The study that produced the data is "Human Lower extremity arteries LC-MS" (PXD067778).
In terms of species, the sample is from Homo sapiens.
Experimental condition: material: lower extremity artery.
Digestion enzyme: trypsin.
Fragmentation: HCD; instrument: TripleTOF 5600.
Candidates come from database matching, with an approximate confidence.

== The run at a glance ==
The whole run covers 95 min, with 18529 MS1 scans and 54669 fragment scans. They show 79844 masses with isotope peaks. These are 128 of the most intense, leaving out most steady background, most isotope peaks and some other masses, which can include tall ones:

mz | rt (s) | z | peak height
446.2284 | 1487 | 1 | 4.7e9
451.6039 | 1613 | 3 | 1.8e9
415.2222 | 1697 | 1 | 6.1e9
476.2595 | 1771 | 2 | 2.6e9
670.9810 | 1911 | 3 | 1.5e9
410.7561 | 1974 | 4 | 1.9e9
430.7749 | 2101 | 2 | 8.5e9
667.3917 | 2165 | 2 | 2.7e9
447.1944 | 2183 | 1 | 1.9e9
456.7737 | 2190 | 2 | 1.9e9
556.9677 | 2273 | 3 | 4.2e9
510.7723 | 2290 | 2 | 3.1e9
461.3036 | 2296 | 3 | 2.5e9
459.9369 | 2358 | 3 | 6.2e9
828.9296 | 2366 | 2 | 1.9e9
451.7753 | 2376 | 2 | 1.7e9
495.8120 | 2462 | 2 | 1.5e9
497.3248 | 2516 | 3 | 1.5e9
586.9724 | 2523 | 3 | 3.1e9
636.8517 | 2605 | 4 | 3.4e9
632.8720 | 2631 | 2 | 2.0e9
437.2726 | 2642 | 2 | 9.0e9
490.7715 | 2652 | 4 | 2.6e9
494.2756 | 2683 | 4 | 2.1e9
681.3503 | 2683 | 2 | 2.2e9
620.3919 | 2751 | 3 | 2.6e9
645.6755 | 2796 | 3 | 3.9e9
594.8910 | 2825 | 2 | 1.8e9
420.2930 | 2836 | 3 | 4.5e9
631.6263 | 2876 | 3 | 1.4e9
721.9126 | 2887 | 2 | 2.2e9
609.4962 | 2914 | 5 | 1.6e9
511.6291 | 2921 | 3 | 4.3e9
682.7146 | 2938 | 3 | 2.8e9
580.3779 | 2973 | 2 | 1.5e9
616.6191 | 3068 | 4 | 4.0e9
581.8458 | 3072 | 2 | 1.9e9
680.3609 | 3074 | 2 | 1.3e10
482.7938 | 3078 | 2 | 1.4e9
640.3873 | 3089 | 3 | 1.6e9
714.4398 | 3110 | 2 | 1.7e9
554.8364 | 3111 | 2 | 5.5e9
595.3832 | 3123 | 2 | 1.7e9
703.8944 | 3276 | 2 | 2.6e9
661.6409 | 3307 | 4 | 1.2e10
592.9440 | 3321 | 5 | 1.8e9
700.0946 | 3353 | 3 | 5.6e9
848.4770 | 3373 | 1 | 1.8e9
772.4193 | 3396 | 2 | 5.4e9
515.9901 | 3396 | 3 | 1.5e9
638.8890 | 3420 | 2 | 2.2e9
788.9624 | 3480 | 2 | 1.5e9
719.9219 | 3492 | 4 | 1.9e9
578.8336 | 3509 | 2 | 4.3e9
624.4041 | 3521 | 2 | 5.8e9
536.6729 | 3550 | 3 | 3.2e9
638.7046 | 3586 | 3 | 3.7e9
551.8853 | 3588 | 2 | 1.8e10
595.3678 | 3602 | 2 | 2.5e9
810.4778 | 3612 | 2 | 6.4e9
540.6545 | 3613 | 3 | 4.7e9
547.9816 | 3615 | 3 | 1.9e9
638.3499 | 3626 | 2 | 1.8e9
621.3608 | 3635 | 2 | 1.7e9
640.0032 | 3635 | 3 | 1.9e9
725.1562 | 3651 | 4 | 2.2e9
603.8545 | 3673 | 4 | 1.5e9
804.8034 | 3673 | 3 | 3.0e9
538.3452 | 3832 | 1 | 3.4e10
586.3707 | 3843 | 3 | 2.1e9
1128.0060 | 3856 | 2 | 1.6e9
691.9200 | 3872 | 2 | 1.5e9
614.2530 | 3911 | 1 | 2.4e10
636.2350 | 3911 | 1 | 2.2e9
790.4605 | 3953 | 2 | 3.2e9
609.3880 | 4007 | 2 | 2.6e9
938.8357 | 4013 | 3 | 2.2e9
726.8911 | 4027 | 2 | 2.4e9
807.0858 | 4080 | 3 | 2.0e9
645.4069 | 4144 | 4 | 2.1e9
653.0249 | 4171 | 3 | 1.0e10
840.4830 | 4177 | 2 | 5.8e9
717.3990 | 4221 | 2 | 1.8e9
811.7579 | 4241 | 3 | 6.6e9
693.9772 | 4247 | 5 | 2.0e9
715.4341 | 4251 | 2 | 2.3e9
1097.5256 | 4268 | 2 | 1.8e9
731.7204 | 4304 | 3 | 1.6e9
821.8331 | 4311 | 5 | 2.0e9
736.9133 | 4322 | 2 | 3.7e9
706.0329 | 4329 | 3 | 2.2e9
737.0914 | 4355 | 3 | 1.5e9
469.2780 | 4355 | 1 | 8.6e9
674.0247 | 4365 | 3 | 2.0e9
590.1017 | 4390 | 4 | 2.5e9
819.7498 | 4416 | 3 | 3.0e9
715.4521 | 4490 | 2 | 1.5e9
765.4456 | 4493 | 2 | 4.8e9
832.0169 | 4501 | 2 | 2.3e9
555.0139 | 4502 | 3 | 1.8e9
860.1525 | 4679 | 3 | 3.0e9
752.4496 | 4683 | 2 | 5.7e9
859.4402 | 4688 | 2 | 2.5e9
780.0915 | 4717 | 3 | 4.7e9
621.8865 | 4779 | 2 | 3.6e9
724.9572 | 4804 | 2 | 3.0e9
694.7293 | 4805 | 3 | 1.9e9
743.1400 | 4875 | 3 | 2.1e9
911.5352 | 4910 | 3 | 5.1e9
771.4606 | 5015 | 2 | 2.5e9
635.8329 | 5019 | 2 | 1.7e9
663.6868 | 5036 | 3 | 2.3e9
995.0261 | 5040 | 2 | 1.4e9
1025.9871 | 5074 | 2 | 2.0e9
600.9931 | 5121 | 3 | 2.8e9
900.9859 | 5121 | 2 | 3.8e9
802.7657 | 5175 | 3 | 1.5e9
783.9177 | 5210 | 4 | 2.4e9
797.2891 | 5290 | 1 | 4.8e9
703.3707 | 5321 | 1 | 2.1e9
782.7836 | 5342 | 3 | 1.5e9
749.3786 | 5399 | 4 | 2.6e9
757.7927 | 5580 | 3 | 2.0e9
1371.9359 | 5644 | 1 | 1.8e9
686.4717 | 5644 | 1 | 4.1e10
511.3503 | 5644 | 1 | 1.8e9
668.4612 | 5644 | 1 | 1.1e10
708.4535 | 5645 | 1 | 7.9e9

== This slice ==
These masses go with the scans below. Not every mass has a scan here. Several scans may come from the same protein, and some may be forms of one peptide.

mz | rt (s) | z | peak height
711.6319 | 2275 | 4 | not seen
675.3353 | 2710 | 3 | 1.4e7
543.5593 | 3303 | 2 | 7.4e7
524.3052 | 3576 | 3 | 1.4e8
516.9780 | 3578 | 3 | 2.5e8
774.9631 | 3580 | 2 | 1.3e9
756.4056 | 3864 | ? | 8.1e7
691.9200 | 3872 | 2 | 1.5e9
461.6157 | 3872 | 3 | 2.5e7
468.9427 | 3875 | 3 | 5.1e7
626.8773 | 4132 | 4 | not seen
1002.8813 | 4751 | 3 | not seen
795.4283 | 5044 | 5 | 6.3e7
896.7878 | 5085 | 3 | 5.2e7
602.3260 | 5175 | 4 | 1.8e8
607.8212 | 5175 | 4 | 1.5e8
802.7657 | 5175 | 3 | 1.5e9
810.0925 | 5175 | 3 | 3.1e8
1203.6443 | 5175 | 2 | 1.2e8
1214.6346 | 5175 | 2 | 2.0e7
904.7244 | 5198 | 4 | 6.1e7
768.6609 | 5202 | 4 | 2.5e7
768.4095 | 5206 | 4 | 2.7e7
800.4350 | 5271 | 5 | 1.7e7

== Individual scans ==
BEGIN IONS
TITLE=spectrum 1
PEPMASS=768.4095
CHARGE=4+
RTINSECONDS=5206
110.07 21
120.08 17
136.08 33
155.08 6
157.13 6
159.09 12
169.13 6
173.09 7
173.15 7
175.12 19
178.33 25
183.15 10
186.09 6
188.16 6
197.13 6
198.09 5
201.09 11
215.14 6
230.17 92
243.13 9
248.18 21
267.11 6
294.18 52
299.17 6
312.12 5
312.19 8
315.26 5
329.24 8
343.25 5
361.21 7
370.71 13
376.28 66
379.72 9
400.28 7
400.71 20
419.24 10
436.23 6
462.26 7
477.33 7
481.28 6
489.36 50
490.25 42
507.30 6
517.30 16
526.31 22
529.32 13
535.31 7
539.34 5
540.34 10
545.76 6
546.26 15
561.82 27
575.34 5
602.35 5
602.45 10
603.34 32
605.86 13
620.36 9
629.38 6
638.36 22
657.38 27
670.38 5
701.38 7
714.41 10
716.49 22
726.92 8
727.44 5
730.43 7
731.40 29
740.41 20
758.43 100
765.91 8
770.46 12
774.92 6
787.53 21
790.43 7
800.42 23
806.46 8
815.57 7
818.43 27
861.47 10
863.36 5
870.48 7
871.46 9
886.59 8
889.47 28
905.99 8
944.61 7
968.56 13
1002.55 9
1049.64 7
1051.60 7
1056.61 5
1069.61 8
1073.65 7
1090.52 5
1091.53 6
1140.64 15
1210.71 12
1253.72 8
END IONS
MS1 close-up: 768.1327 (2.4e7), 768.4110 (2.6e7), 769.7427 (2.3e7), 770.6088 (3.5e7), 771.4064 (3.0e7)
Assigned peaks: 175.12 -> y1; 815.57 -> y5; 944.61 -> y6; 1073.65 -> y7; 1210.71 -> y8; 605.86 -> y8^2+; 670.38 -> y9^2+; 726.92 -> y10^2+; 870.48 -> y13^2+; 905.99 -> y14^2+; 361.21 -> b1; 490.25 -> b2; 603.34 -> b3; 731.40 -> b4; 818.43 -> b5; 889.47 -> b6; 1002.55 -> b7; 861.47 -> y13-H2O^2+; 800.42 -> b5-H2O; 871.46 -> b6-H2O; 462.26 -> a2; 575.34 -> a3; 790.43 -> a5; 110.07 -> immonium H; 230.17 -> cleaved tag
Possible identities:
  [+229.1629]-MELQSALEEAEASLEHEEGK[+229.1629]ILR 99%
Source protein: Myosin-7 (MYH7, P12883)

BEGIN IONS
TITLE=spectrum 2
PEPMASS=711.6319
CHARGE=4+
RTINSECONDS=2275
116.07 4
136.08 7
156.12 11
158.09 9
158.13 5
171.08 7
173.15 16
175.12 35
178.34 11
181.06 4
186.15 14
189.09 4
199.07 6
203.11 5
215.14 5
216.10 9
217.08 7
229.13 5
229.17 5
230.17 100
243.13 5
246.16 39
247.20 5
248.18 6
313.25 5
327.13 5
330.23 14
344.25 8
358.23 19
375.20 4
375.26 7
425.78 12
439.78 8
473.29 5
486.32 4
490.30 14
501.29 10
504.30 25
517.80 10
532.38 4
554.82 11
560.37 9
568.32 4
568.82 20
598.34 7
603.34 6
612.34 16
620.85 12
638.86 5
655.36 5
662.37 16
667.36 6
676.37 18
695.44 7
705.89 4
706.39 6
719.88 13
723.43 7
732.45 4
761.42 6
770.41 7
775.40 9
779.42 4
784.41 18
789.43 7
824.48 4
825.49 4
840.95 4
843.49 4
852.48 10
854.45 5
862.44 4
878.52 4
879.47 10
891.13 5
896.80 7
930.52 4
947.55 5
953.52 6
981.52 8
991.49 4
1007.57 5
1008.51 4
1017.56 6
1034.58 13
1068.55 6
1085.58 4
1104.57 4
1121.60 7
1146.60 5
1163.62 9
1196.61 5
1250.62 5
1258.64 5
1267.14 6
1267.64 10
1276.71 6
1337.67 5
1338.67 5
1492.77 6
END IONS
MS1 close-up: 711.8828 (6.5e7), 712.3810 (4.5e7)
Assigned peaks: 175.12 -> y1; 246.16 -> y2; 375.20 -> y3; 732.45 -> y4; 947.55 -> y6; 1034.58 -> y7; 517.80 -> y7^2+; 1163.62 -> y8; 1276.71 -> y9; 638.86 -> y9^2+; 1492.77 -> y11; 854.45 -> y13^2+; 358.23 -> b1; 439.78 -> b3^2+; 504.30 -> b4^2+; 568.82 -> b5^2+; 612.34 -> b6^2+; 676.37 -> b7^2+; 719.88 -> b8^2+; 784.41 -> b9^2+; 840.95 -> b10^2+; 158.09 -> y1-NH3; 229.13 -> y2-NH3; 843.49 -> y5-NH3; 930.52 -> y6-NH3; 1017.56 -> y7-NH3; 1146.60 -> y8-NH3; 603.34 -> b6-H2O^2+; 667.36 -> b7-H2O^2+; 775.40 -> b9-H2O^2+; 330.23 -> a1; 779.42 -> internal-K[+229.1629]YEE; 136.08 -> immonium Y; 230.17 -> cleaved tag
Possible identities:
  [+229.1629]-QK[+229.1629]YEESQSELESSQK[+229.1629]EAR 99%
Source protein: Myosin-7 (MYH7, P12883) (or a close relative)

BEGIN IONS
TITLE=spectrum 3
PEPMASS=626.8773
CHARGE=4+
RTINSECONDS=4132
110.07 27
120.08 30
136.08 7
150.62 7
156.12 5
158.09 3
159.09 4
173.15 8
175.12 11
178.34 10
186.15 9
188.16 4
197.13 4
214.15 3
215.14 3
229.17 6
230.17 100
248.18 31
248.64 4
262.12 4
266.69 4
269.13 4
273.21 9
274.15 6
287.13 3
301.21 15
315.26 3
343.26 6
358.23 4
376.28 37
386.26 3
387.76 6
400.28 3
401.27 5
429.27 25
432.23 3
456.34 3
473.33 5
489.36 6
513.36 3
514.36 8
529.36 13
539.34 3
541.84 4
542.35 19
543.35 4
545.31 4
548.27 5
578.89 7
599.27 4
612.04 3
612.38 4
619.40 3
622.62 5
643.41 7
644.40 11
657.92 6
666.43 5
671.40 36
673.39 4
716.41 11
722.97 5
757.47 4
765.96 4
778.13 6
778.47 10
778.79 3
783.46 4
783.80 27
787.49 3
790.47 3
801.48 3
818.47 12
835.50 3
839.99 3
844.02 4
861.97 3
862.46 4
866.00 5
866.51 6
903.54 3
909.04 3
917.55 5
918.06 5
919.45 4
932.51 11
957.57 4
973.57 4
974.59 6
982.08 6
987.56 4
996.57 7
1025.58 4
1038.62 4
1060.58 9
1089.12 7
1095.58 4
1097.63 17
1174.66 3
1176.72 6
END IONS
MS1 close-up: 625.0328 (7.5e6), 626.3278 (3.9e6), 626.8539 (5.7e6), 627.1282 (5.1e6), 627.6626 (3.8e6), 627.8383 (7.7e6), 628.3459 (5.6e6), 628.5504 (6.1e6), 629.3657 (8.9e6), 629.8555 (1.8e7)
Assigned peaks: 376.28 -> y1; 266.69 -> y2^2+; 387.76 -> y4^2+; 903.54 -> y5; 974.59 -> y6; 666.43 -> y7^2+; 722.97 -> y8^2+; 844.02 -> y10^2+; 917.55 -> y11^2+; 612.04 -> y11^3+; 982.08 -> y12^2+; 1038.62 -> y13^2+; 301.21 -> b1; 429.27 -> b2; 542.35 -> b3; 671.40 -> b4; 818.47 -> b5; 932.51 -> b6; 1060.58 -> b7; 765.96 -> b9^2+; 801.48 -> b10^2+; 866.00 -> b11^2+; 643.41 -> y3-H2O; 644.40 -> y3-NH3; 757.47 -> y4-NH3; 957.57 -> y6-NH3; 657.92 -> y7-NH3^2+; 835.50 -> y10-NH3^2+; 909.04 -> y11-NH3^2+; 973.57 -> y12-NH3^2+; 273.21 -> a1; 401.27 -> a2; 514.36 -> a3; 790.47 -> a5; 622.62 -> p-NH3^4+; 120.08 -> immonium F; 230.17 -> cleaved tag; 612.38 -> y11^3+ isotope
Possible identities:
  [+229.1629]-AQLEFNQIK[+229.1629]AEIERK[+229.1629] 99%
Source protein: Myosin-7 (MYH7, P12883) (or a close relative)

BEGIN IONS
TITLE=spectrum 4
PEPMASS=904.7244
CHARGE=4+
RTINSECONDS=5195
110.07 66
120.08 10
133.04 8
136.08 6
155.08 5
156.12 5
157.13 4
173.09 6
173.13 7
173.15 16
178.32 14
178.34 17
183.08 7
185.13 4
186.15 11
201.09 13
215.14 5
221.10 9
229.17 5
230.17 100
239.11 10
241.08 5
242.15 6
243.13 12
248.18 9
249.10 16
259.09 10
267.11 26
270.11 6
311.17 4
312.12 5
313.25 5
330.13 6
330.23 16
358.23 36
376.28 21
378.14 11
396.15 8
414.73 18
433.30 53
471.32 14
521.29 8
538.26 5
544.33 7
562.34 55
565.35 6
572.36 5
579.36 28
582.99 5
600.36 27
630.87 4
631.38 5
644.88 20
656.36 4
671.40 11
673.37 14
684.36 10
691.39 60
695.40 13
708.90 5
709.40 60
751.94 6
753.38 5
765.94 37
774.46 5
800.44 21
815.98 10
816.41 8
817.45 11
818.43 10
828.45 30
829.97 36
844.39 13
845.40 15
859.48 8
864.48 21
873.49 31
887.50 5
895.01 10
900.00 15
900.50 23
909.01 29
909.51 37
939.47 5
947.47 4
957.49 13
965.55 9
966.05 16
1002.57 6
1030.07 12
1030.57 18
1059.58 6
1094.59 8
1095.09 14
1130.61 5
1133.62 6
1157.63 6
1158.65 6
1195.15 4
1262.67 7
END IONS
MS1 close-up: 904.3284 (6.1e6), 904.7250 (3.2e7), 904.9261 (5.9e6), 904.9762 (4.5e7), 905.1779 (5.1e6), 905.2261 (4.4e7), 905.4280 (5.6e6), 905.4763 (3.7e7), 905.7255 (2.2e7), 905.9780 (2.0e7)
Assigned peaks: 376.28 -> y1; 433.30 -> y2; 562.34 -> y3; 691.39 -> y4; 828.45 -> y5; 414.73 -> y5^2+; 957.49 -> y6; 358.23 -> b1; 471.32 -> b2; 600.36 -> b3; 671.40 -> b4; 800.44 -> b5; 579.36 -> b6^2+; 644.88 -> b7^2+; 709.40 -> b8^2+; 765.94 -> b9^2+; 829.97 -> b10^2+; 873.49 -> b11^2+; 909.01 -> b12^2+; 965.55 -> b13^2+; 1030.07 -> b14^2+; 1094.59 -> b15^2+; 544.33 -> y3-H2O; 673.37 -> y4-H2O; 939.47 -> y6-H2O; 864.48 -> b11-H2O^2+; 900.00 -> b12-H2O^2+; 900.50 -> b12-NH3^2+; 330.23 -> a1; 572.36 -> a3; 157.13 -> internal-AL-CO; 173.09 -> internal-EA-CO; 183.08 -> internal-EA-H2O; 185.13 -> internal-AL; 201.09 -> internal-EA; 215.14 -> internal-LE-CO; 239.11 -> internal-EH-CO; 241.08 -> internal-EE-H2O; 242.15 -> internal-LQ; 243.13 -> internal-LE; 249.10 -> internal-EH-H2O; 259.09 -> internal-EE; 267.11 -> internal-EH; 312.12 -> internal-EAE-H2O; 330.13 -> internal-EAE; 378.14 -> internal-EHE-H2O; 396.15 -> internal-EHE; 110.07 -> immonium H; 230.17 -> cleaved tag; 909.51 -> b12^2+ isotope; 966.05 -> b13^2+ isotope; 1030.57 -> b14^2+ isotope; 1095.09 -> b15^2+ isotope
Possible identities:
  [+229.1629]-QLEAEK[+229.1629]MELQSALEEAEASLEHEEGK[+229.1629] 99%
Source protein: Myosin-7 (MYH7, P12883)

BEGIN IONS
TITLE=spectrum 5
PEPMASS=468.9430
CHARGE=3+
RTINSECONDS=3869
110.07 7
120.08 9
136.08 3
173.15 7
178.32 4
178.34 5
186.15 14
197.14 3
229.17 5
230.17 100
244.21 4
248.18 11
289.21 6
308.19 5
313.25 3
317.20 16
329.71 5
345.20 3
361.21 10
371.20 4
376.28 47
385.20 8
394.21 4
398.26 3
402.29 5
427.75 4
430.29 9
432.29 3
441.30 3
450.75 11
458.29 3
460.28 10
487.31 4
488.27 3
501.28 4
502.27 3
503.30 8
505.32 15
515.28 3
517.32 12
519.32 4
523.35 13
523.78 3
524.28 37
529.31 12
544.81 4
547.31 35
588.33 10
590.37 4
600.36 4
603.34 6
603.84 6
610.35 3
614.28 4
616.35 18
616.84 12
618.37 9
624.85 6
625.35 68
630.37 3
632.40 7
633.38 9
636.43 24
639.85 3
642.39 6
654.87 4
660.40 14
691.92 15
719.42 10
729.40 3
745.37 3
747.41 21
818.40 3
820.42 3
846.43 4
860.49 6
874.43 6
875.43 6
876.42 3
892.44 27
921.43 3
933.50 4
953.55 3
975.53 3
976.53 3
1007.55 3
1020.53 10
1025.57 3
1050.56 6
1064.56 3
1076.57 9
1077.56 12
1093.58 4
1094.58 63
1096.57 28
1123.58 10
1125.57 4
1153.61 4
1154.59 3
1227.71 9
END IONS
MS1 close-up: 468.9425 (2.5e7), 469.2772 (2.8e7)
Assigned peaks: 376.28 -> y1; 523.35 -> y2; 636.43 -> y3; 975.53 -> y6; 488.27 -> y6^2+; 544.81 -> y7^2+; 317.20 -> b1; 430.29 -> b2; 517.32 -> b3; 618.37 -> b4; 600.36 -> b4-H2O; 289.21 -> a1; 402.29 -> a2; 590.37 -> a4; 120.08 -> immonium F; 230.17 -> cleaved tag; 976.53 -> y6 isotope
Possible identities:
  [+229.1629]-SLSTELFK[+229.1629] and a sodium ion in place of a proton (+21.982 Da), position not fixed by the fragments 90%
Source protein: Myosin-7 (MYH7, P12883) (or a close relative)

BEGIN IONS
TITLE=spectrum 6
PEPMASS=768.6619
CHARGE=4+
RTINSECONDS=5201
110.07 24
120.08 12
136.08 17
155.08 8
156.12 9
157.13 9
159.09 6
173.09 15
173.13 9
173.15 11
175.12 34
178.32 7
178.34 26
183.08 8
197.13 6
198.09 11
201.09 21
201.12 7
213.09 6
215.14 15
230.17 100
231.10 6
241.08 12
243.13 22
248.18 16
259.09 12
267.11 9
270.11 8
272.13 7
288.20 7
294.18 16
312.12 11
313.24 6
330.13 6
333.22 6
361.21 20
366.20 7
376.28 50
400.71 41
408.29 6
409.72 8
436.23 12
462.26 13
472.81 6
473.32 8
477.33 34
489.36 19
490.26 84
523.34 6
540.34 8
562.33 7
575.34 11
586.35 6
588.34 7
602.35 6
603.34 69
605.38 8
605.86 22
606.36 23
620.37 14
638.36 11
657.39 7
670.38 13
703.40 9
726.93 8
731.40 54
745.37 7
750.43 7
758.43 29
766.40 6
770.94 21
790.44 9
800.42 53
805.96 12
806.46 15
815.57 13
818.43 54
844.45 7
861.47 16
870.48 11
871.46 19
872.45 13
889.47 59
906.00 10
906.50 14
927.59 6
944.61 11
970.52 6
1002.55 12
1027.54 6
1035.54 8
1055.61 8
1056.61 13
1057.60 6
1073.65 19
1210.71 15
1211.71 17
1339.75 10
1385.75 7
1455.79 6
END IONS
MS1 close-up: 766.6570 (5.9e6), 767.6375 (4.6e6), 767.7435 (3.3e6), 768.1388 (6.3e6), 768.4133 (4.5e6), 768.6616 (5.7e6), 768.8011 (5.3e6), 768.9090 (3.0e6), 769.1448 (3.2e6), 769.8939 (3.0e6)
Assigned peaks: 175.12 -> y1; 288.20 -> y2; 815.57 -> y5; 408.29 -> y5^2+; 944.61 -> y6; 472.81 -> y6^2+; 1073.65 -> y7; 1210.71 -> y8; 605.86 -> y8^2+; 1339.75 -> y9; 670.38 -> y9^2+; 726.93 -> y10^2+; 805.96 -> y12^2+; 870.48 -> y13^2+; 906.00 -> y14^2+; 970.52 -> y15^2+; 361.21 -> b1; 490.26 -> b2; 603.34 -> b3; 731.40 -> b4; 818.43 -> b5; 889.47 -> b6; 1002.55 -> b7; 927.59 -> y6-NH3; 861.47 -> y13-H2O^2+; 800.42 -> b5-H2O; 871.46 -> b6-H2O; 333.22 -> a1; 462.26 -> a2; 575.34 -> a3; 703.40 -> a4; 790.44 -> a5; 173.09 -> internal-EA-CO; 173.13 -> internal-SL-CO; 183.08 -> internal-EA-H2O; 201.09 -> internal-EA; 201.12 -> internal-SL; 215.14 -> internal-EL-CO; 231.10 -> internal-EE-CO; 241.08 -> internal-EE-H2O; 243.13 -> internal-EL; 259.09 -> internal-EE; 267.11 -> internal-EH; 272.13 -> internal-AEA; 312.12 -> internal-EEA-H2O; 330.13 -> internal-EEA; 110.07 -> immonium H; 230.17 -> cleaved tag; 606.36 -> y8^2+ isotope; 806.46 -> y12^2+ isotope; 906.50 -> y14^2+ isotope; 1211.71 -> y8 isotope
Possible identities:
  [+229.1629]-MELQSALEEAEASLEHEEGK[+229.1629]ILR picked at isotope +1 99%
Source protein: Myosin-7 (MYH7, P12883)

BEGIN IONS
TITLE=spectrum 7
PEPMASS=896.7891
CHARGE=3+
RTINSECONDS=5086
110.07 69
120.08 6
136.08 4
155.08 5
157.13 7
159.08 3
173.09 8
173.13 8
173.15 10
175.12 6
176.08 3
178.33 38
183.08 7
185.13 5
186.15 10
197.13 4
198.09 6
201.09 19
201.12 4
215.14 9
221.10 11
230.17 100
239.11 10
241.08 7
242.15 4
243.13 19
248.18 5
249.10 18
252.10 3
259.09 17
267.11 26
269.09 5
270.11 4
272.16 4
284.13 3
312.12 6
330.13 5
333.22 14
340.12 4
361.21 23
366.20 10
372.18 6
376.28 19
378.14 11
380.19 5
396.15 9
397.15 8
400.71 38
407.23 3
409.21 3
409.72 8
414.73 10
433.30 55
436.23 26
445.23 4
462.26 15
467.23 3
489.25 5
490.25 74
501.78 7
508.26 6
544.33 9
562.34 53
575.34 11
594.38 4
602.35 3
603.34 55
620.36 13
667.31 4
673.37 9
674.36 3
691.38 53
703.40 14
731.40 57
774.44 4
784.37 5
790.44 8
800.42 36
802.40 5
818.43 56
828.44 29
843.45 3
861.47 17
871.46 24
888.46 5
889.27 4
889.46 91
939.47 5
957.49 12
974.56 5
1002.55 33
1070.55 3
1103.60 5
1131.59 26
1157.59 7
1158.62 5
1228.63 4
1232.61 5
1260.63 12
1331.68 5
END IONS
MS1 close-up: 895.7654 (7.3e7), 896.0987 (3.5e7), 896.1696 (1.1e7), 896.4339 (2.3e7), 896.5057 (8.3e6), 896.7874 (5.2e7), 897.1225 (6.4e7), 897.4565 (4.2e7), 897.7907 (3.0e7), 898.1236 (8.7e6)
Compared with scan 1, this peptide measures about 382.26 Da lighter. Recurring here: that scan's b1, b2, b3, b4, b5, b6 and b7. Shifted by that mass, divided by the ion's charge: scan 1's y5 to 433.30 (y2 here), y6 to 562.34 (y3 here), y7 to 691.38 (y4 here), y8 to 828.44 (y5 here), y8^2+ to 414.73 (y5^2+ here).
Assigned peaks: 376.28 -> y1; 433.30 -> y2; 562.34 -> y3; 691.38 -> y4; 828.44 -> y5; 414.73 -> y5^2+; 957.49 -> y6; 1157.59 -> y8; 1228.63 -> y9; 361.21 -> b1; 490.25 -> b2; 603.34 -> b3; 731.40 -> b4; 818.43 -> b5; 889.46 -> b6; 1002.55 -> b7; 1131.59 -> b8; 1260.63 -> b9; 1331.68 -> b10; 544.33 -> y3-H2O; 673.37 -> y4-H2O; 674.36 -> y4-NH3; 939.47 -> y6-H2O; 800.42 -> b5-H2O; 871.46 -> b6-H2O; 333.22 -> a1; 462.26 -> a2; 575.34 -> a3; 703.40 -> a4; 790.44 -> a5; 861.47 -> a6; 974.56 -> a7; 1103.60 -> a8; 157.13 -> internal-AL-CO; 159.08 -> internal-SA; 173.09 -> internal-EA-CO; 173.13 -> internal-SL-CO; 183.08 -> internal-EA-H2O; 185.13 -> internal-AL; 201.09 -> internal-EA; 201.12 -> internal-SL; 215.14 -> internal-EL-CO; 239.11 -> internal-EH-CO; 241.08 -> internal-EE-H2O; 242.15 -> internal-LQ; 243.13 -> internal-EL; 249.10 -> internal-EH-H2O; 259.09 -> internal-EE; 267.11 -> internal-EH; 312.12 -> internal-EEA-H2O; 330.13 -> internal-EEA; 372.18 -> internal-LEE; 378.14 -> internal-EHE-H2O; 380.19 -> internal-LEH; 396.15 -> internal-EHE; 467.23 -> internal-SLEH; 110.07 -> immonium H; 230.17 -> cleaved tag
Possible identities:
  [+229.1629]-MELQSALEEAEASLEHEEGK[+229.1629] 99%
Source protein: Myosin-7 (MYH7, P12883)

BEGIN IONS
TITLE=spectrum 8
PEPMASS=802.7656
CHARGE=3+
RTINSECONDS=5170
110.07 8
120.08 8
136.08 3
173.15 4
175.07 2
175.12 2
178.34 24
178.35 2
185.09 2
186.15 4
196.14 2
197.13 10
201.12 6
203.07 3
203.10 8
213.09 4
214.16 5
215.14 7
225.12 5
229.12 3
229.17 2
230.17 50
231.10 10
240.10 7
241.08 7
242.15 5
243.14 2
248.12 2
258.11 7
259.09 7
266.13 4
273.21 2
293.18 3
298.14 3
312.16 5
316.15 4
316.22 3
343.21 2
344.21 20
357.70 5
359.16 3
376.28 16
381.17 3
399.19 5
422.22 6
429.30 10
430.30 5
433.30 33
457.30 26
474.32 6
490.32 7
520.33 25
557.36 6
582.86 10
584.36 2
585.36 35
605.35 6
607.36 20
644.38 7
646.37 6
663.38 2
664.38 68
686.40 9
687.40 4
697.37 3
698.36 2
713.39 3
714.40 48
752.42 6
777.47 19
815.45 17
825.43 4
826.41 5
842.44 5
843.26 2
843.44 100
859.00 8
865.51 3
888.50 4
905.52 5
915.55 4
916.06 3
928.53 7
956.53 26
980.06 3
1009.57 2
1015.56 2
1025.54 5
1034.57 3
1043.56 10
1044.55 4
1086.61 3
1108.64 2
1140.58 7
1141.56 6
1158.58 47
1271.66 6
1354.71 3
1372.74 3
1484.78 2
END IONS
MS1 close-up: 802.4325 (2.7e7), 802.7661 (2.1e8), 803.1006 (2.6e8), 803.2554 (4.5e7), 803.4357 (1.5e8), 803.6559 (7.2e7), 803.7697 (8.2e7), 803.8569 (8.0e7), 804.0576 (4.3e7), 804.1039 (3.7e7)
Assigned peaks: 376.28 -> y1; 433.30 -> y2; 520.33 -> y3; 607.36 -> y4; 664.38 -> y5; 777.47 -> y6; 905.52 -> y7; 1034.57 -> y8; 344.21 -> b1; 457.30 -> b2; 585.36 -> b3; 714.40 -> b4; 843.44 -> b5; 956.53 -> b6; 1043.56 -> b7; 1158.58 -> b8; 1271.66 -> b9; 646.37 -> y5-H2O; 888.50 -> y7-NH3; 697.37 -> b4-NH3; 825.43 -> b5-H2O; 826.41 -> b5-NH3; 1140.58 -> b8-H2O; 1141.56 -> b8-NH3; 1354.71 -> b10-H2O; 316.22 -> a1; 429.30 -> a2; 557.36 -> a3; 686.40 -> a4; 815.45 -> a5; 928.53 -> a6; 1015.56 -> a7; 175.07 -> internal-SS; 197.13 -> internal-LT-H2O; 201.12 -> internal-IS; 203.07 -> internal-SD; 203.10 -> internal-TE-CO; 213.09 -> internal-TE-H2O; 214.16 -> internal-LQ-CO; 215.14 -> internal-LT; 225.12 -> internal-EI-H2O; 229.12 -> internal-DL; 231.10 -> internal-TE; 240.10 -> internal-QE-H2O; 241.08 -> internal-EE-H2O; 242.15 -> internal-LQ; 243.14 -> internal-EI; 258.11 -> internal-QE; 259.09 -> internal-EE; 298.14 -> internal-ISD-H2O; 316.15 -> internal-ISD; 359.16 -> internal-TEQ; 230.17 -> cleaved tag
Possible identities:
  [+229.1629]-NLQEEISDLTEQLGSSGK[+229.1629] 99%
Source protein: Myosin-7 (MYH7, P12883)

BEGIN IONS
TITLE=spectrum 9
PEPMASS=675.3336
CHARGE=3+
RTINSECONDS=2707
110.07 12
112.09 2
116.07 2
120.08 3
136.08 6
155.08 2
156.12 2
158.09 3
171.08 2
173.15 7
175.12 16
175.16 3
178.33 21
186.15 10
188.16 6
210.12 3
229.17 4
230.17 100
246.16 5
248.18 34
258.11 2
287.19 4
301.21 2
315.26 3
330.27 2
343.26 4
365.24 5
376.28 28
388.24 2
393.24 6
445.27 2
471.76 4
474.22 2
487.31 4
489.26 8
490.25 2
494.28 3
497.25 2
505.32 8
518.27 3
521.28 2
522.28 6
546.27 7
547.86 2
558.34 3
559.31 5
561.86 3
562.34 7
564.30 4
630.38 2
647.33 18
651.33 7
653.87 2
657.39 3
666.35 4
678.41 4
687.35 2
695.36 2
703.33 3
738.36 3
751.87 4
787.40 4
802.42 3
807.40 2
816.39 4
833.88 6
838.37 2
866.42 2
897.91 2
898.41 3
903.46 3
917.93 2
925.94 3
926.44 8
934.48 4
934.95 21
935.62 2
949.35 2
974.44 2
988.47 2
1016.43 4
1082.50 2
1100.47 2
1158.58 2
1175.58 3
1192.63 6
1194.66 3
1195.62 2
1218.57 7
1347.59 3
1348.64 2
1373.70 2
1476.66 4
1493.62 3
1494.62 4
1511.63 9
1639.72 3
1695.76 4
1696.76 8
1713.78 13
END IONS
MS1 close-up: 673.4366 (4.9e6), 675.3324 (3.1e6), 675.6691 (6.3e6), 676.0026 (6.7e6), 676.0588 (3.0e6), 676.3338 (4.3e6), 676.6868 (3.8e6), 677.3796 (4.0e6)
Assigned peaks: 376.28 -> y1; 678.41 -> y4; 471.76 -> y6^2+; 1158.58 -> y8; 1373.70 -> y10; 687.35 -> y10^2+; 751.87 -> y11^2+; 816.39 -> y12^2+; 393.24 -> b1; 522.28 -> b2; 651.33 -> b3; 738.36 -> b4; 866.42 -> b5; 1082.50 -> b7; 487.31 -> y2-NH3; 365.24 -> a1; 494.28 -> a2; 136.08 -> immonium Y; 230.17 -> cleaved tag
Possible identities:
  [+229.1629]-YEESQSELESSQK[+229.1629] plus a sodium ion in place of a proton (+21.982 Da), site not determined 90%
Source protein: Myosin-7 (MYH7, P12883) (or a close relative)

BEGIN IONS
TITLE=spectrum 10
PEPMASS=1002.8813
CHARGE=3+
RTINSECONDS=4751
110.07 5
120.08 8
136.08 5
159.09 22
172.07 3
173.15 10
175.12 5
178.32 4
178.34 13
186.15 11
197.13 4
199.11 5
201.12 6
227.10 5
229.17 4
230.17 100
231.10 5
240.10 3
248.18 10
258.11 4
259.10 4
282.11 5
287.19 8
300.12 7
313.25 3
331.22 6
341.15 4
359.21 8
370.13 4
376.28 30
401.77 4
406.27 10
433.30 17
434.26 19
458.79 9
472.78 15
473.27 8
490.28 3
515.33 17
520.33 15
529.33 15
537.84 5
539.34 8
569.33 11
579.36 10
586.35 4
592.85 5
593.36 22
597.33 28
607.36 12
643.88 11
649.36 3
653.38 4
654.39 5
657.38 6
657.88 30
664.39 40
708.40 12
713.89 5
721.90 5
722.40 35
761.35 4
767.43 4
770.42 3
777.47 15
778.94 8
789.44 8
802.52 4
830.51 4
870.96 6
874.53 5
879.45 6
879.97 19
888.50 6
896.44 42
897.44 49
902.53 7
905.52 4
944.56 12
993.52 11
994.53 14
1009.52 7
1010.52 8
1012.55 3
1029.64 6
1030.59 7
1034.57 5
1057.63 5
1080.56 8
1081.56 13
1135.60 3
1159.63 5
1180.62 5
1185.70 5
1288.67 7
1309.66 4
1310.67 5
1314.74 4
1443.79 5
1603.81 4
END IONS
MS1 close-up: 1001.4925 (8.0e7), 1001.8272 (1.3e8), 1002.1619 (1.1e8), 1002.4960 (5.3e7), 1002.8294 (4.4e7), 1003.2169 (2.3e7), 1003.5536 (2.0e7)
Compared with scan 8, this peptide measures about 600.35 Da heavier. The peaks in common include that scan's y1, y2, y3, y4, y5, y6, y7 and y8. Moved by the same mass: scan 8's b1 to 944.56 (b4 here), b3 to 1185.70 (b6 here), b4 to 1314.74 (b7 here), b5 to 1443.79 (b8 here).
Assigned peaks: 376.28 -> y1; 433.30 -> y2; 520.33 -> y3; 607.36 -> y4; 664.39 -> y5; 777.47 -> y6; 905.52 -> y7; 1034.57 -> y8; 359.21 -> b1; 830.51 -> b3; 944.56 -> b4; 472.78 -> b4^2+; 529.33 -> b5^2+; 1185.70 -> b6; 593.36 -> b6^2+; 1314.74 -> b7; 657.88 -> b7^2+; 1443.79 -> b8; 722.40 -> b8^2+; 778.94 -> b9^2+; 879.97 -> b11^2+; 888.50 -> y7-NH3; 1080.56 -> y18-NH3^2+; 649.36 -> b7-NH3^2+; 713.89 -> b8-NH3^2+; 870.96 -> b11-H2O^2+; 331.22 -> a1; 802.52 -> a3; 586.35 -> internal-NK[+229.1629]N; 230.17 -> cleaved tag
Possible identities:
  [+229.1629]-ENK[+229.1629]NLQEEISDLTEQLGSSGK[+229.1629] 99%
Source protein: Myosin-7 (MYH7, P12883)

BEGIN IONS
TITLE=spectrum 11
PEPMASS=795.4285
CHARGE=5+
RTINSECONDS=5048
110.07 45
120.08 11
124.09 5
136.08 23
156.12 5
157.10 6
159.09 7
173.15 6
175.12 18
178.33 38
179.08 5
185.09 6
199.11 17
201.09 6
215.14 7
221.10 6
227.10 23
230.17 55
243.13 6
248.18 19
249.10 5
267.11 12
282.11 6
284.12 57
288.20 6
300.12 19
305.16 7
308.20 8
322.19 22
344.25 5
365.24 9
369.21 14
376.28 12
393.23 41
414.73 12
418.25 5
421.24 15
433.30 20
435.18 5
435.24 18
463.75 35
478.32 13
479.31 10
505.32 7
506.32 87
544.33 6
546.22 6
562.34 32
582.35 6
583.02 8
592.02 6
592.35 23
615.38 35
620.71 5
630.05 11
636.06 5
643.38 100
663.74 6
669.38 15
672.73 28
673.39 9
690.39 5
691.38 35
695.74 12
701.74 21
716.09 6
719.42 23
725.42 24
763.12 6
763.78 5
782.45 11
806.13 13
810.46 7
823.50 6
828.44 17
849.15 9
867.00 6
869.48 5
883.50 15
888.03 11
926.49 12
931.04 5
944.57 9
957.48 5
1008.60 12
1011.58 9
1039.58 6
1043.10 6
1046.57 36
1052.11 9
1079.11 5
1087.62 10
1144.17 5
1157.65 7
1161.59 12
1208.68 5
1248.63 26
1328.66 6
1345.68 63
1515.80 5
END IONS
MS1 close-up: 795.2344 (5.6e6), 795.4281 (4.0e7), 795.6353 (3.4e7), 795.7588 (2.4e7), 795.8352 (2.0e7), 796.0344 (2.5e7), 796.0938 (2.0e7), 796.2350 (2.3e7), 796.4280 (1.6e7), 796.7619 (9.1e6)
Against scan 4, this peptide measures about 357.24 Da heavier. Recurring here: scan 4's y1, y2, y3, y4, y5, y5^2+ and y6. Moved by the same mass, divided by the ion's charge: scan 4's b7^2+ to 823.50 (b8^2+ here), b8^2+ to 888.03 (b9^2+ here), b9^2+ to 944.57 (b10^2+ here), b10^2+ to 1008.60 (b11^2+ here), b11^2+ to 1052.11 (b12^2+ here).
Assigned peaks: 376.28 -> y1; 433.30 -> y2; 562.34 -> y3; 691.38 -> y4; 828.44 -> y5; 414.73 -> y5^2+; 957.48 -> y6; 479.31 -> b4^2+; 823.50 -> b8^2+; 888.03 -> b9^2+; 592.35 -> b9^3+; 944.57 -> b10^2+; 630.05 -> b10^3+; 1008.60 -> b11^2+; 672.73 -> b11^3+; 1052.11 -> b12^2+; 701.74 -> b12^3+; 1087.62 -> b13^2+; 725.42 -> b13^3+; 1144.17 -> b14^2+; 763.12 -> b14^3+; 1208.68 -> b15^2+; 806.13 -> b15^3+; 849.15 -> b16^3+; 544.33 -> y3-H2O; 506.32 -> b5-NH3^2+; 1079.11 -> b13-NH3^2+; 110.07 -> immonium H; 230.17 -> cleaved tag
Possible identities:
  [+229.1629]-K[+229.1629]QLEAEK[+229.1629]MELQSALEEAEASLEHEEGK[+229.1629] 90%
Source protein: Myosin-7 (MYH7, P12883)
Apparently also in the isolation window: [+229.1629]-YLHPEGLPSDYTISFLFR/3 at m/z 795.42, with 175.12 -> y1; 322.19 -> y2; 643.38 -> b3; 669.38 -> y5; 782.45 -> y6; 883.50 -> y7; 926.49 -> b6; 1039.58 -> b7; 1046.57 -> y8; 1248.63 -> y10; 1345.68 -> y11

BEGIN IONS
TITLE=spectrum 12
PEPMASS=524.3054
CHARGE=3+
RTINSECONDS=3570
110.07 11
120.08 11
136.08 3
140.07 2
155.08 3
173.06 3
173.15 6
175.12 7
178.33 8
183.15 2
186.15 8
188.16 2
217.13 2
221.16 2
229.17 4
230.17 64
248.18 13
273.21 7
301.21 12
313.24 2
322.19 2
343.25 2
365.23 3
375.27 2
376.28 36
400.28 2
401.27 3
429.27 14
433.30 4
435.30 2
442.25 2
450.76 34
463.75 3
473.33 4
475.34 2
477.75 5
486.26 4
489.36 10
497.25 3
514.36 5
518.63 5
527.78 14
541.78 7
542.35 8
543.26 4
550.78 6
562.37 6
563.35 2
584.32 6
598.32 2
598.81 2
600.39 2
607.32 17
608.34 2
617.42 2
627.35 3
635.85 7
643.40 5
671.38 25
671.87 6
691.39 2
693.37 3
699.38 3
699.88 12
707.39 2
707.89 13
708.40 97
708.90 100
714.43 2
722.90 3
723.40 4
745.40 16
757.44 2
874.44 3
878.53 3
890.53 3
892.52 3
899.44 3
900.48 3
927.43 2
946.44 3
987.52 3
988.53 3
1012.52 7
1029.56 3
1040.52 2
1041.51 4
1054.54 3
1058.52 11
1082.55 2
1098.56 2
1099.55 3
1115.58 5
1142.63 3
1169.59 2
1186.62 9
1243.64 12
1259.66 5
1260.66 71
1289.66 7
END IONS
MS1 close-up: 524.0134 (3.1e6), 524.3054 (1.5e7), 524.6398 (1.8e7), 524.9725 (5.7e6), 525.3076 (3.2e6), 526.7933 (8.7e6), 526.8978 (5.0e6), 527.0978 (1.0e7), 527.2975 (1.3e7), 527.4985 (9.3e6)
Against scan 3, the neutral mass is about 933.59 Da lighter. Recurring here: scan 3's b1, b2, b3 and y1.
Assigned peaks: 376.28 -> y1; 489.36 -> y2; 617.42 -> y3; 878.53 -> y5; 1029.56 -> y6; 1142.63 -> y7; 635.85 -> y8^2+; 301.21 -> b1; 429.27 -> b2; 542.35 -> b3; 693.37 -> b4; 1082.55 -> b7; 600.39 -> y3-NH3; 627.35 -> y8-NH3^2+; 273.21 -> a1; 401.27 -> a2; 514.36 -> a3; 1054.54 -> a7; 518.63 -> p-NH3^3+; 120.08 -> immonium F; 230.17 -> cleaved tag
Possible identities:
  [+229.1629]-AQLEFNQIK[+229.1629] and a sodium ion in place of a proton (+21.982 Da), position not fixed by the fragments 90%
Source protein: Myosin-7 (MYH7, P12883) (or a close relative)

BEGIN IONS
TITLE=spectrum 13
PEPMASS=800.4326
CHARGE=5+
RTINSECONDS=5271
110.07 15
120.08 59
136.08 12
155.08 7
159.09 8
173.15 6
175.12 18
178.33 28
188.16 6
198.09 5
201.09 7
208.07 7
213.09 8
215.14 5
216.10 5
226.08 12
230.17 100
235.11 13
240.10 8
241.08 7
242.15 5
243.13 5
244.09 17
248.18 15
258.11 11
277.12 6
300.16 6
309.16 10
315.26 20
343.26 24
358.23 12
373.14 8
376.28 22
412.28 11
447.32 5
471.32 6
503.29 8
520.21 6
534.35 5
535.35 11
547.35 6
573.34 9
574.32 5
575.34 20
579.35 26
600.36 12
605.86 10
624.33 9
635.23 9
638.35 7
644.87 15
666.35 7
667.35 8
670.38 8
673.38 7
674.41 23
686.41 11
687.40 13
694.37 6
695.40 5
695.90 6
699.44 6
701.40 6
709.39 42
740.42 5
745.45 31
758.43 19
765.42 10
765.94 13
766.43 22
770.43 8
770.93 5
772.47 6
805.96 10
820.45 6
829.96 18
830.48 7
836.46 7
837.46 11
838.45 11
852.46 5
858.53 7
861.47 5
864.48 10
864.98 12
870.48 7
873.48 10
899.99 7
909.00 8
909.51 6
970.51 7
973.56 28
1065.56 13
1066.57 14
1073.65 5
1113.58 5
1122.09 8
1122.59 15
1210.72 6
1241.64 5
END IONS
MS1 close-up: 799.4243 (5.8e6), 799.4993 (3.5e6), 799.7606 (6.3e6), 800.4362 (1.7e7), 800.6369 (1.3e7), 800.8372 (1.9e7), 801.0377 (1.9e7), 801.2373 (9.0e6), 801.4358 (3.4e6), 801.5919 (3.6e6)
Relative to scan 4, this peptide measures about 382.26 Da heavier. Recurring here: scan 4's b3, b6^2+, b7^2+, b8^2+, b9^2+, b10^2+, b11^2+ and b12^2+. Moved by the same mass, divided by the ion's charge: that scan's y4 to 1073.65 (y7 here), y5 to 1210.72 (y8 here), y5^2+ to 605.86 (y8^2+ here).
Assigned peaks: 175.12 -> y1; 1073.65 -> y7; 1210.72 -> y8; 605.86 -> y8^2+; 670.38 -> y9^2+; 770.43 -> y11^2+; 805.96 -> y12^2+; 870.48 -> y13^2+; 970.51 -> y15^2+; 358.23 -> b1; 471.32 -> b2; 600.36 -> b3; 579.35 -> b6^2+; 644.87 -> b7^2+; 709.39 -> b8^2+; 765.94 -> b9^2+; 829.96 -> b10^2+; 873.48 -> b11^2+; 909.00 -> b12^2+; 861.47 -> y13-H2O^2+; 864.48 -> b11-H2O^2+; 864.98 -> b11-NH3^2+; 899.99 -> b12-H2O^2+; 673.38 -> internal-EEGK[+229.1629]; 110.07 -> immonium H; 230.17 -> cleaved tag
Possible identities:
  [+229.1629]-QLEAEK[+229.1629]MELQSALEEAEASLEHEEGK[+229.1629]ILR 99%
Source protein: Myosin-7 (MYH7, P12883)

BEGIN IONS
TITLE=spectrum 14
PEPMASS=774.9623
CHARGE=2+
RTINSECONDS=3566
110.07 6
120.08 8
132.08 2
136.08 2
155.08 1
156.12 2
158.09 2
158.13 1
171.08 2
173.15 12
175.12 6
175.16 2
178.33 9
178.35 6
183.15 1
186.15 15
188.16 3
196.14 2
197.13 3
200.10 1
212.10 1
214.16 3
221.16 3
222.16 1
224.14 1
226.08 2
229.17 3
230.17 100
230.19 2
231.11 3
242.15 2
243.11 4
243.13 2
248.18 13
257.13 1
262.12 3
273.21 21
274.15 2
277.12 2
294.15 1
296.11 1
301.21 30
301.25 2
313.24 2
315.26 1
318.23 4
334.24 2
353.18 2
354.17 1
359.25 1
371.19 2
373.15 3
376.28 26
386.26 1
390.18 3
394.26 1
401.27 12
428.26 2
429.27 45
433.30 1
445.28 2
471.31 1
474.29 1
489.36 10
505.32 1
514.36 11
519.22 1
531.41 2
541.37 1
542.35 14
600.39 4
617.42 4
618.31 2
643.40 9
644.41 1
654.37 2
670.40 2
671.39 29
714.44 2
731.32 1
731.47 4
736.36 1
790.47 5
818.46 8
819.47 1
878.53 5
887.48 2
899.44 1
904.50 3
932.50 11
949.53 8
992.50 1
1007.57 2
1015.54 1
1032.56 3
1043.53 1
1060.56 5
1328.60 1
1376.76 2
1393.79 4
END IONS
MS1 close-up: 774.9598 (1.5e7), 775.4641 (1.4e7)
Relative to scan 12, this peptide measures about 21.98 Da lighter. The peaks in common include scan 12's b1, b2, b3, y1, y2, y3 and y5. Moved by the same mass: that scan's b4 to 671.39, b7 to 1060.56, y6 to 1007.57.
Assigned peaks: 376.28 -> y1; 489.36 -> y2; 617.42 -> y3; 731.47 -> y4; 878.53 -> y5; 1007.57 -> y6; 301.21 -> b1; 429.27 -> b2; 542.35 -> b3; 671.39 -> b4; 818.46 -> b5; 932.50 -> b6; 1060.56 -> b7; 359.25 -> y1-NH3; 600.39 -> y3-NH3; 714.44 -> y4-NH3; 654.37 -> b4-NH3; 1043.53 -> b7-NH3; 273.21 -> a1; 401.27 -> a2; 514.36 -> a3; 643.40 -> a4; 790.47 -> a5; 904.50 -> a6; 214.16 -> internal-QL-CO; 242.15 -> internal-QL; 243.11 -> internal-NQ; 243.13 -> internal-LE; 262.12 -> internal-FN; 277.12 -> internal-EF; 353.18 -> internal-QLE-H2O; 371.19 -> internal-QLE; 390.18 -> internal-FNQ; 519.22 -> internal-EFNQ; 120.08 -> immonium F; 230.17 -> cleaved tag
Possible identities:
  [+229.1629]-AQLEFNQIK[+229.1629] 99%
Source protein: Myosin-7 (MYH7, P12883) (or a close relative)

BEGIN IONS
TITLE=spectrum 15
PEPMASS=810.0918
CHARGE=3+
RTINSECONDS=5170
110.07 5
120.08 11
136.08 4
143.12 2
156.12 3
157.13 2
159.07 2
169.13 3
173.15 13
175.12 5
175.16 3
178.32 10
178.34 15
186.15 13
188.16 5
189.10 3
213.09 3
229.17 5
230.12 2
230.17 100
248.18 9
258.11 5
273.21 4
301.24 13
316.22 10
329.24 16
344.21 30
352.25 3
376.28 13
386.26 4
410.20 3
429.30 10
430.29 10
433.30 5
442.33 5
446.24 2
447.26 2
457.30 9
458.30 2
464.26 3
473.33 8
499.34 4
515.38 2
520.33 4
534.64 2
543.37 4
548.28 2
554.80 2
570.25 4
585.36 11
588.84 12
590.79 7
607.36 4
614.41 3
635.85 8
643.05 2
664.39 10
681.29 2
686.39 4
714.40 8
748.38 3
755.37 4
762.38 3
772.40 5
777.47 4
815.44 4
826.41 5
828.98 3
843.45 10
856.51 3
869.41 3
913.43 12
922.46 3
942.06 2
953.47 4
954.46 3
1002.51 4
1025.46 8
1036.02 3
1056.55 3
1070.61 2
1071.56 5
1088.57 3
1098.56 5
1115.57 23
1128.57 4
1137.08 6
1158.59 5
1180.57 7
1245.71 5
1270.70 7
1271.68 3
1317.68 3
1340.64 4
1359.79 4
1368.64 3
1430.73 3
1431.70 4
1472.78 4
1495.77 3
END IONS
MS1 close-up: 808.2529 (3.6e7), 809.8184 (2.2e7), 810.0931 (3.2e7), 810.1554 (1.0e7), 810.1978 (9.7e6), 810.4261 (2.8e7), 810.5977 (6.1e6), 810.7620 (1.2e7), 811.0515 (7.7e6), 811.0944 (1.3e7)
Relative to scan 8, this peptide measures about 21.98 Da heavier. The peaks in common include that scan's b8, b9, y1, y2, y3, y4, y5 and y6. Moved by the same mass: scan 8's y8 to 1056.55.
Assigned peaks: 376.28 -> y1; 433.30 -> y2; 520.33 -> y3; 607.36 -> y4; 664.39 -> y5; 777.47 -> y6; 1056.55 -> y8; 1270.70 -> y10; 635.85 -> y10^2+; 922.46 -> y15^2+; 344.21 -> b1; 457.30 -> b2; 585.36 -> b3; 714.40 -> b4; 843.45 -> b5; 1158.59 -> b8; 1271.68 -> b9; 826.41 -> b5-NH3; 316.22 -> a1; 429.30 -> a2; 230.17 -> cleaved tag
Possible identities:
  [+229.1629]-NLQEEISDLTEQLGSSGK[+229.1629] + a sodium ion in place of a proton (+21.982 Da) (site open) 90%
Source protein: Myosin-7 (MYH7, P12883)

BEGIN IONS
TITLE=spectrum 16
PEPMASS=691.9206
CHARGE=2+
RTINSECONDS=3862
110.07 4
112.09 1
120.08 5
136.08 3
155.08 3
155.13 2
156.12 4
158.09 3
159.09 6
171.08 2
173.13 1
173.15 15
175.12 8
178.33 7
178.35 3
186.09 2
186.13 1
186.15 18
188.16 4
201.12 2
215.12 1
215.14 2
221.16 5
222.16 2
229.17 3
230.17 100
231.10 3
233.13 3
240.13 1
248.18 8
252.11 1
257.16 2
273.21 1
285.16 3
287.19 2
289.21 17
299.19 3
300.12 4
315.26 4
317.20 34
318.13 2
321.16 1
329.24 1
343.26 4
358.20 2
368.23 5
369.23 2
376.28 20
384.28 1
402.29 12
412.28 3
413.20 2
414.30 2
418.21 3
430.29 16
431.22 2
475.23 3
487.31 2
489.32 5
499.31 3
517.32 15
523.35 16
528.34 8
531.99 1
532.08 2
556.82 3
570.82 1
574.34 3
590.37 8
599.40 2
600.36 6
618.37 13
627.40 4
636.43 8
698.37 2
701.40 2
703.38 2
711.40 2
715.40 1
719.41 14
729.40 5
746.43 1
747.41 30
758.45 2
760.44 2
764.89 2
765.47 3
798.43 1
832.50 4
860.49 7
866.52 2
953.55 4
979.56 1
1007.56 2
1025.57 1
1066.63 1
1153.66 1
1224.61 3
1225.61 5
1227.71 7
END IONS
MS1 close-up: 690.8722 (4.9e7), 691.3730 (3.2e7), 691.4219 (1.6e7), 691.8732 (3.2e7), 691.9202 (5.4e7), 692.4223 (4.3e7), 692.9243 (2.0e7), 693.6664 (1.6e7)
Against scan 5, the neutral mass is about 21.98 Da lighter. The peaks in common include that scan's b1, b2, b3, b4, y1, y2 and y3. Moved by the same mass: scan 5's y6 to 953.55.
Assigned peaks: 376.28 -> y1; 523.35 -> y2; 636.43 -> y3; 765.47 -> y4; 866.52 -> y5; 953.55 -> y6; 1066.63 -> y7; 317.20 -> b1; 430.29 -> b2; 517.32 -> b3; 618.37 -> b4; 747.41 -> b5; 860.49 -> b6; 1007.56 -> b7; 412.28 -> b2-H2O; 499.31 -> b3-H2O; 600.36 -> b4-H2O; 729.40 -> b5-H2O; 289.21 -> a1; 402.29 -> a2; 489.32 -> a3; 590.37 -> a4; 719.41 -> a5; 832.50 -> a6; 300.12 -> internal-STE-H2O; 318.13 -> internal-STE; 120.08 -> immonium F; 230.17 -> cleaved tag
Possible identities:
  [+229.1629]-SLSTELFK[+229.1629] 99%
Source protein: Myosin-7 (MYH7, P12883) (or a close relative)

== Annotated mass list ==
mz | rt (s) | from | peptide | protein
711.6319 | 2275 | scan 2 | [+229.1629]-QK[+229.1629]YEESQSELESSQK[+229.1629]EAR | MYH7 (or a close relative)
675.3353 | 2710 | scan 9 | [+229.1629]-YEESQSELESSQK[+229.1629] plus a sodium ion in place of a proton (+21.982 Da), site not determined | MYH7 (or a close relative)
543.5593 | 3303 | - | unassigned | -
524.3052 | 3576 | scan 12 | [+229.1629]-AQLEFNQIK[+229.1629] + a sodium ion in place of a proton (+21.982 Da) (site open) | MYH7 (or a close relative)
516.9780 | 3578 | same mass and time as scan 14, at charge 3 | [+229.1629]-AQLEFNQIK[+229.1629] | MYH7 (or a close relative)
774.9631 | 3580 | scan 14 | [+229.1629]-AQLEFNQIK[+229.1629] | MYH7 (or a close relative)
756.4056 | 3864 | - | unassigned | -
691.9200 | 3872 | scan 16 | [+229.1629]-SLSTELFK[+229.1629] | MYH7 (or a close relative)
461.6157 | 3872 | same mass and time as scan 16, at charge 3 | [+229.1629]-SLSTELFK[+229.1629] | MYH7 (or a close relative)
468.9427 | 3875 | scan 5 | [+229.1629]-SLSTELFK[+229.1629], carrying a sodium ion in place of a proton (+21.982 Da) at an undetermined site | MYH7 (or a close relative)
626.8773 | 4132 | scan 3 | [+229.1629]-AQLEFNQIK[+229.1629]AEIERK[+229.1629] | MYH7 (or a close relative)
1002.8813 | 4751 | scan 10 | [+229.1629]-ENK[+229.1629]NLQEEISDLTEQLGSSGK[+229.1629] | MYH7
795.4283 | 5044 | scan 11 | [+229.1629]-K[+229.1629]QLEAEK[+229.1629]MELQSALEEAEASLEHEEGK[+229.1629] | MYH7
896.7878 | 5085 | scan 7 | [+229.1629]-MELQSALEEAEASLEHEEGK[+229.1629] | MYH7
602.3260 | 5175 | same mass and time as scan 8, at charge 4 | [+229.1629]-NLQEEISDLTEQLGSSGK[+229.1629] | MYH7
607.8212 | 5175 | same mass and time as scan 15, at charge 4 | [+229.1629]-NLQEEISDLTEQLGSSGK[+229.1629] + a sodium ion in place of a proton (+21.982 Da) (site open) | MYH7
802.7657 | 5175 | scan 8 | [+229.1629]-NLQEEISDLTEQLGSSGK[+229.1629] | MYH7
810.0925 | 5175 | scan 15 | [+229.1629]-NLQEEISDLTEQLGSSGK[+229.1629] with a sodium ion in place of a proton (+21.982 Da); the site is not settled | MYH7
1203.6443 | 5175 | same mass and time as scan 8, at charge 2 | [+229.1629]-NLQEEISDLTEQLGSSGK[+229.1629] | MYH7
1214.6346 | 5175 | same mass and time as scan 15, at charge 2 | [+229.1629]-NLQEEISDLTEQLGSSGK[+229.1629] with a sodium ion in place of a proton (+21.982 Da) (unlocalised) | MYH7
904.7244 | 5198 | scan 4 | [+229.1629]-QLEAEK[+229.1629]MELQSALEEAEASLEHEEGK[+229.1629] | MYH7
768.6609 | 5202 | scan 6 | [+229.1629]-MELQSALEEAEASLEHEEGK[+229.1629]ILR picked at isotope +1 | MYH7
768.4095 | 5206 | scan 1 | [+229.1629]-MELQSALEEAEASLEHEEGK[+229.1629]ILR | MYH7
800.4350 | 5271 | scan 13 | [+229.1629]-QLEAEK[+229.1629]MELQSALEEAEASLEHEEGK[+229.1629]ILR | MYH7

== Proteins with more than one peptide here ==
- Scans 1, 2, 3, 4, 5, 6, 7, 8, 9, 10, 11, 12, 13, 14, 15 and 16: 12 peptides of Myosin-7 (MYH7, P12883). These scans cover residues 1458-1483, 1501-1521 and 1531-1575 of its 1935 residues. 5 of the peptides could also come from a close relative.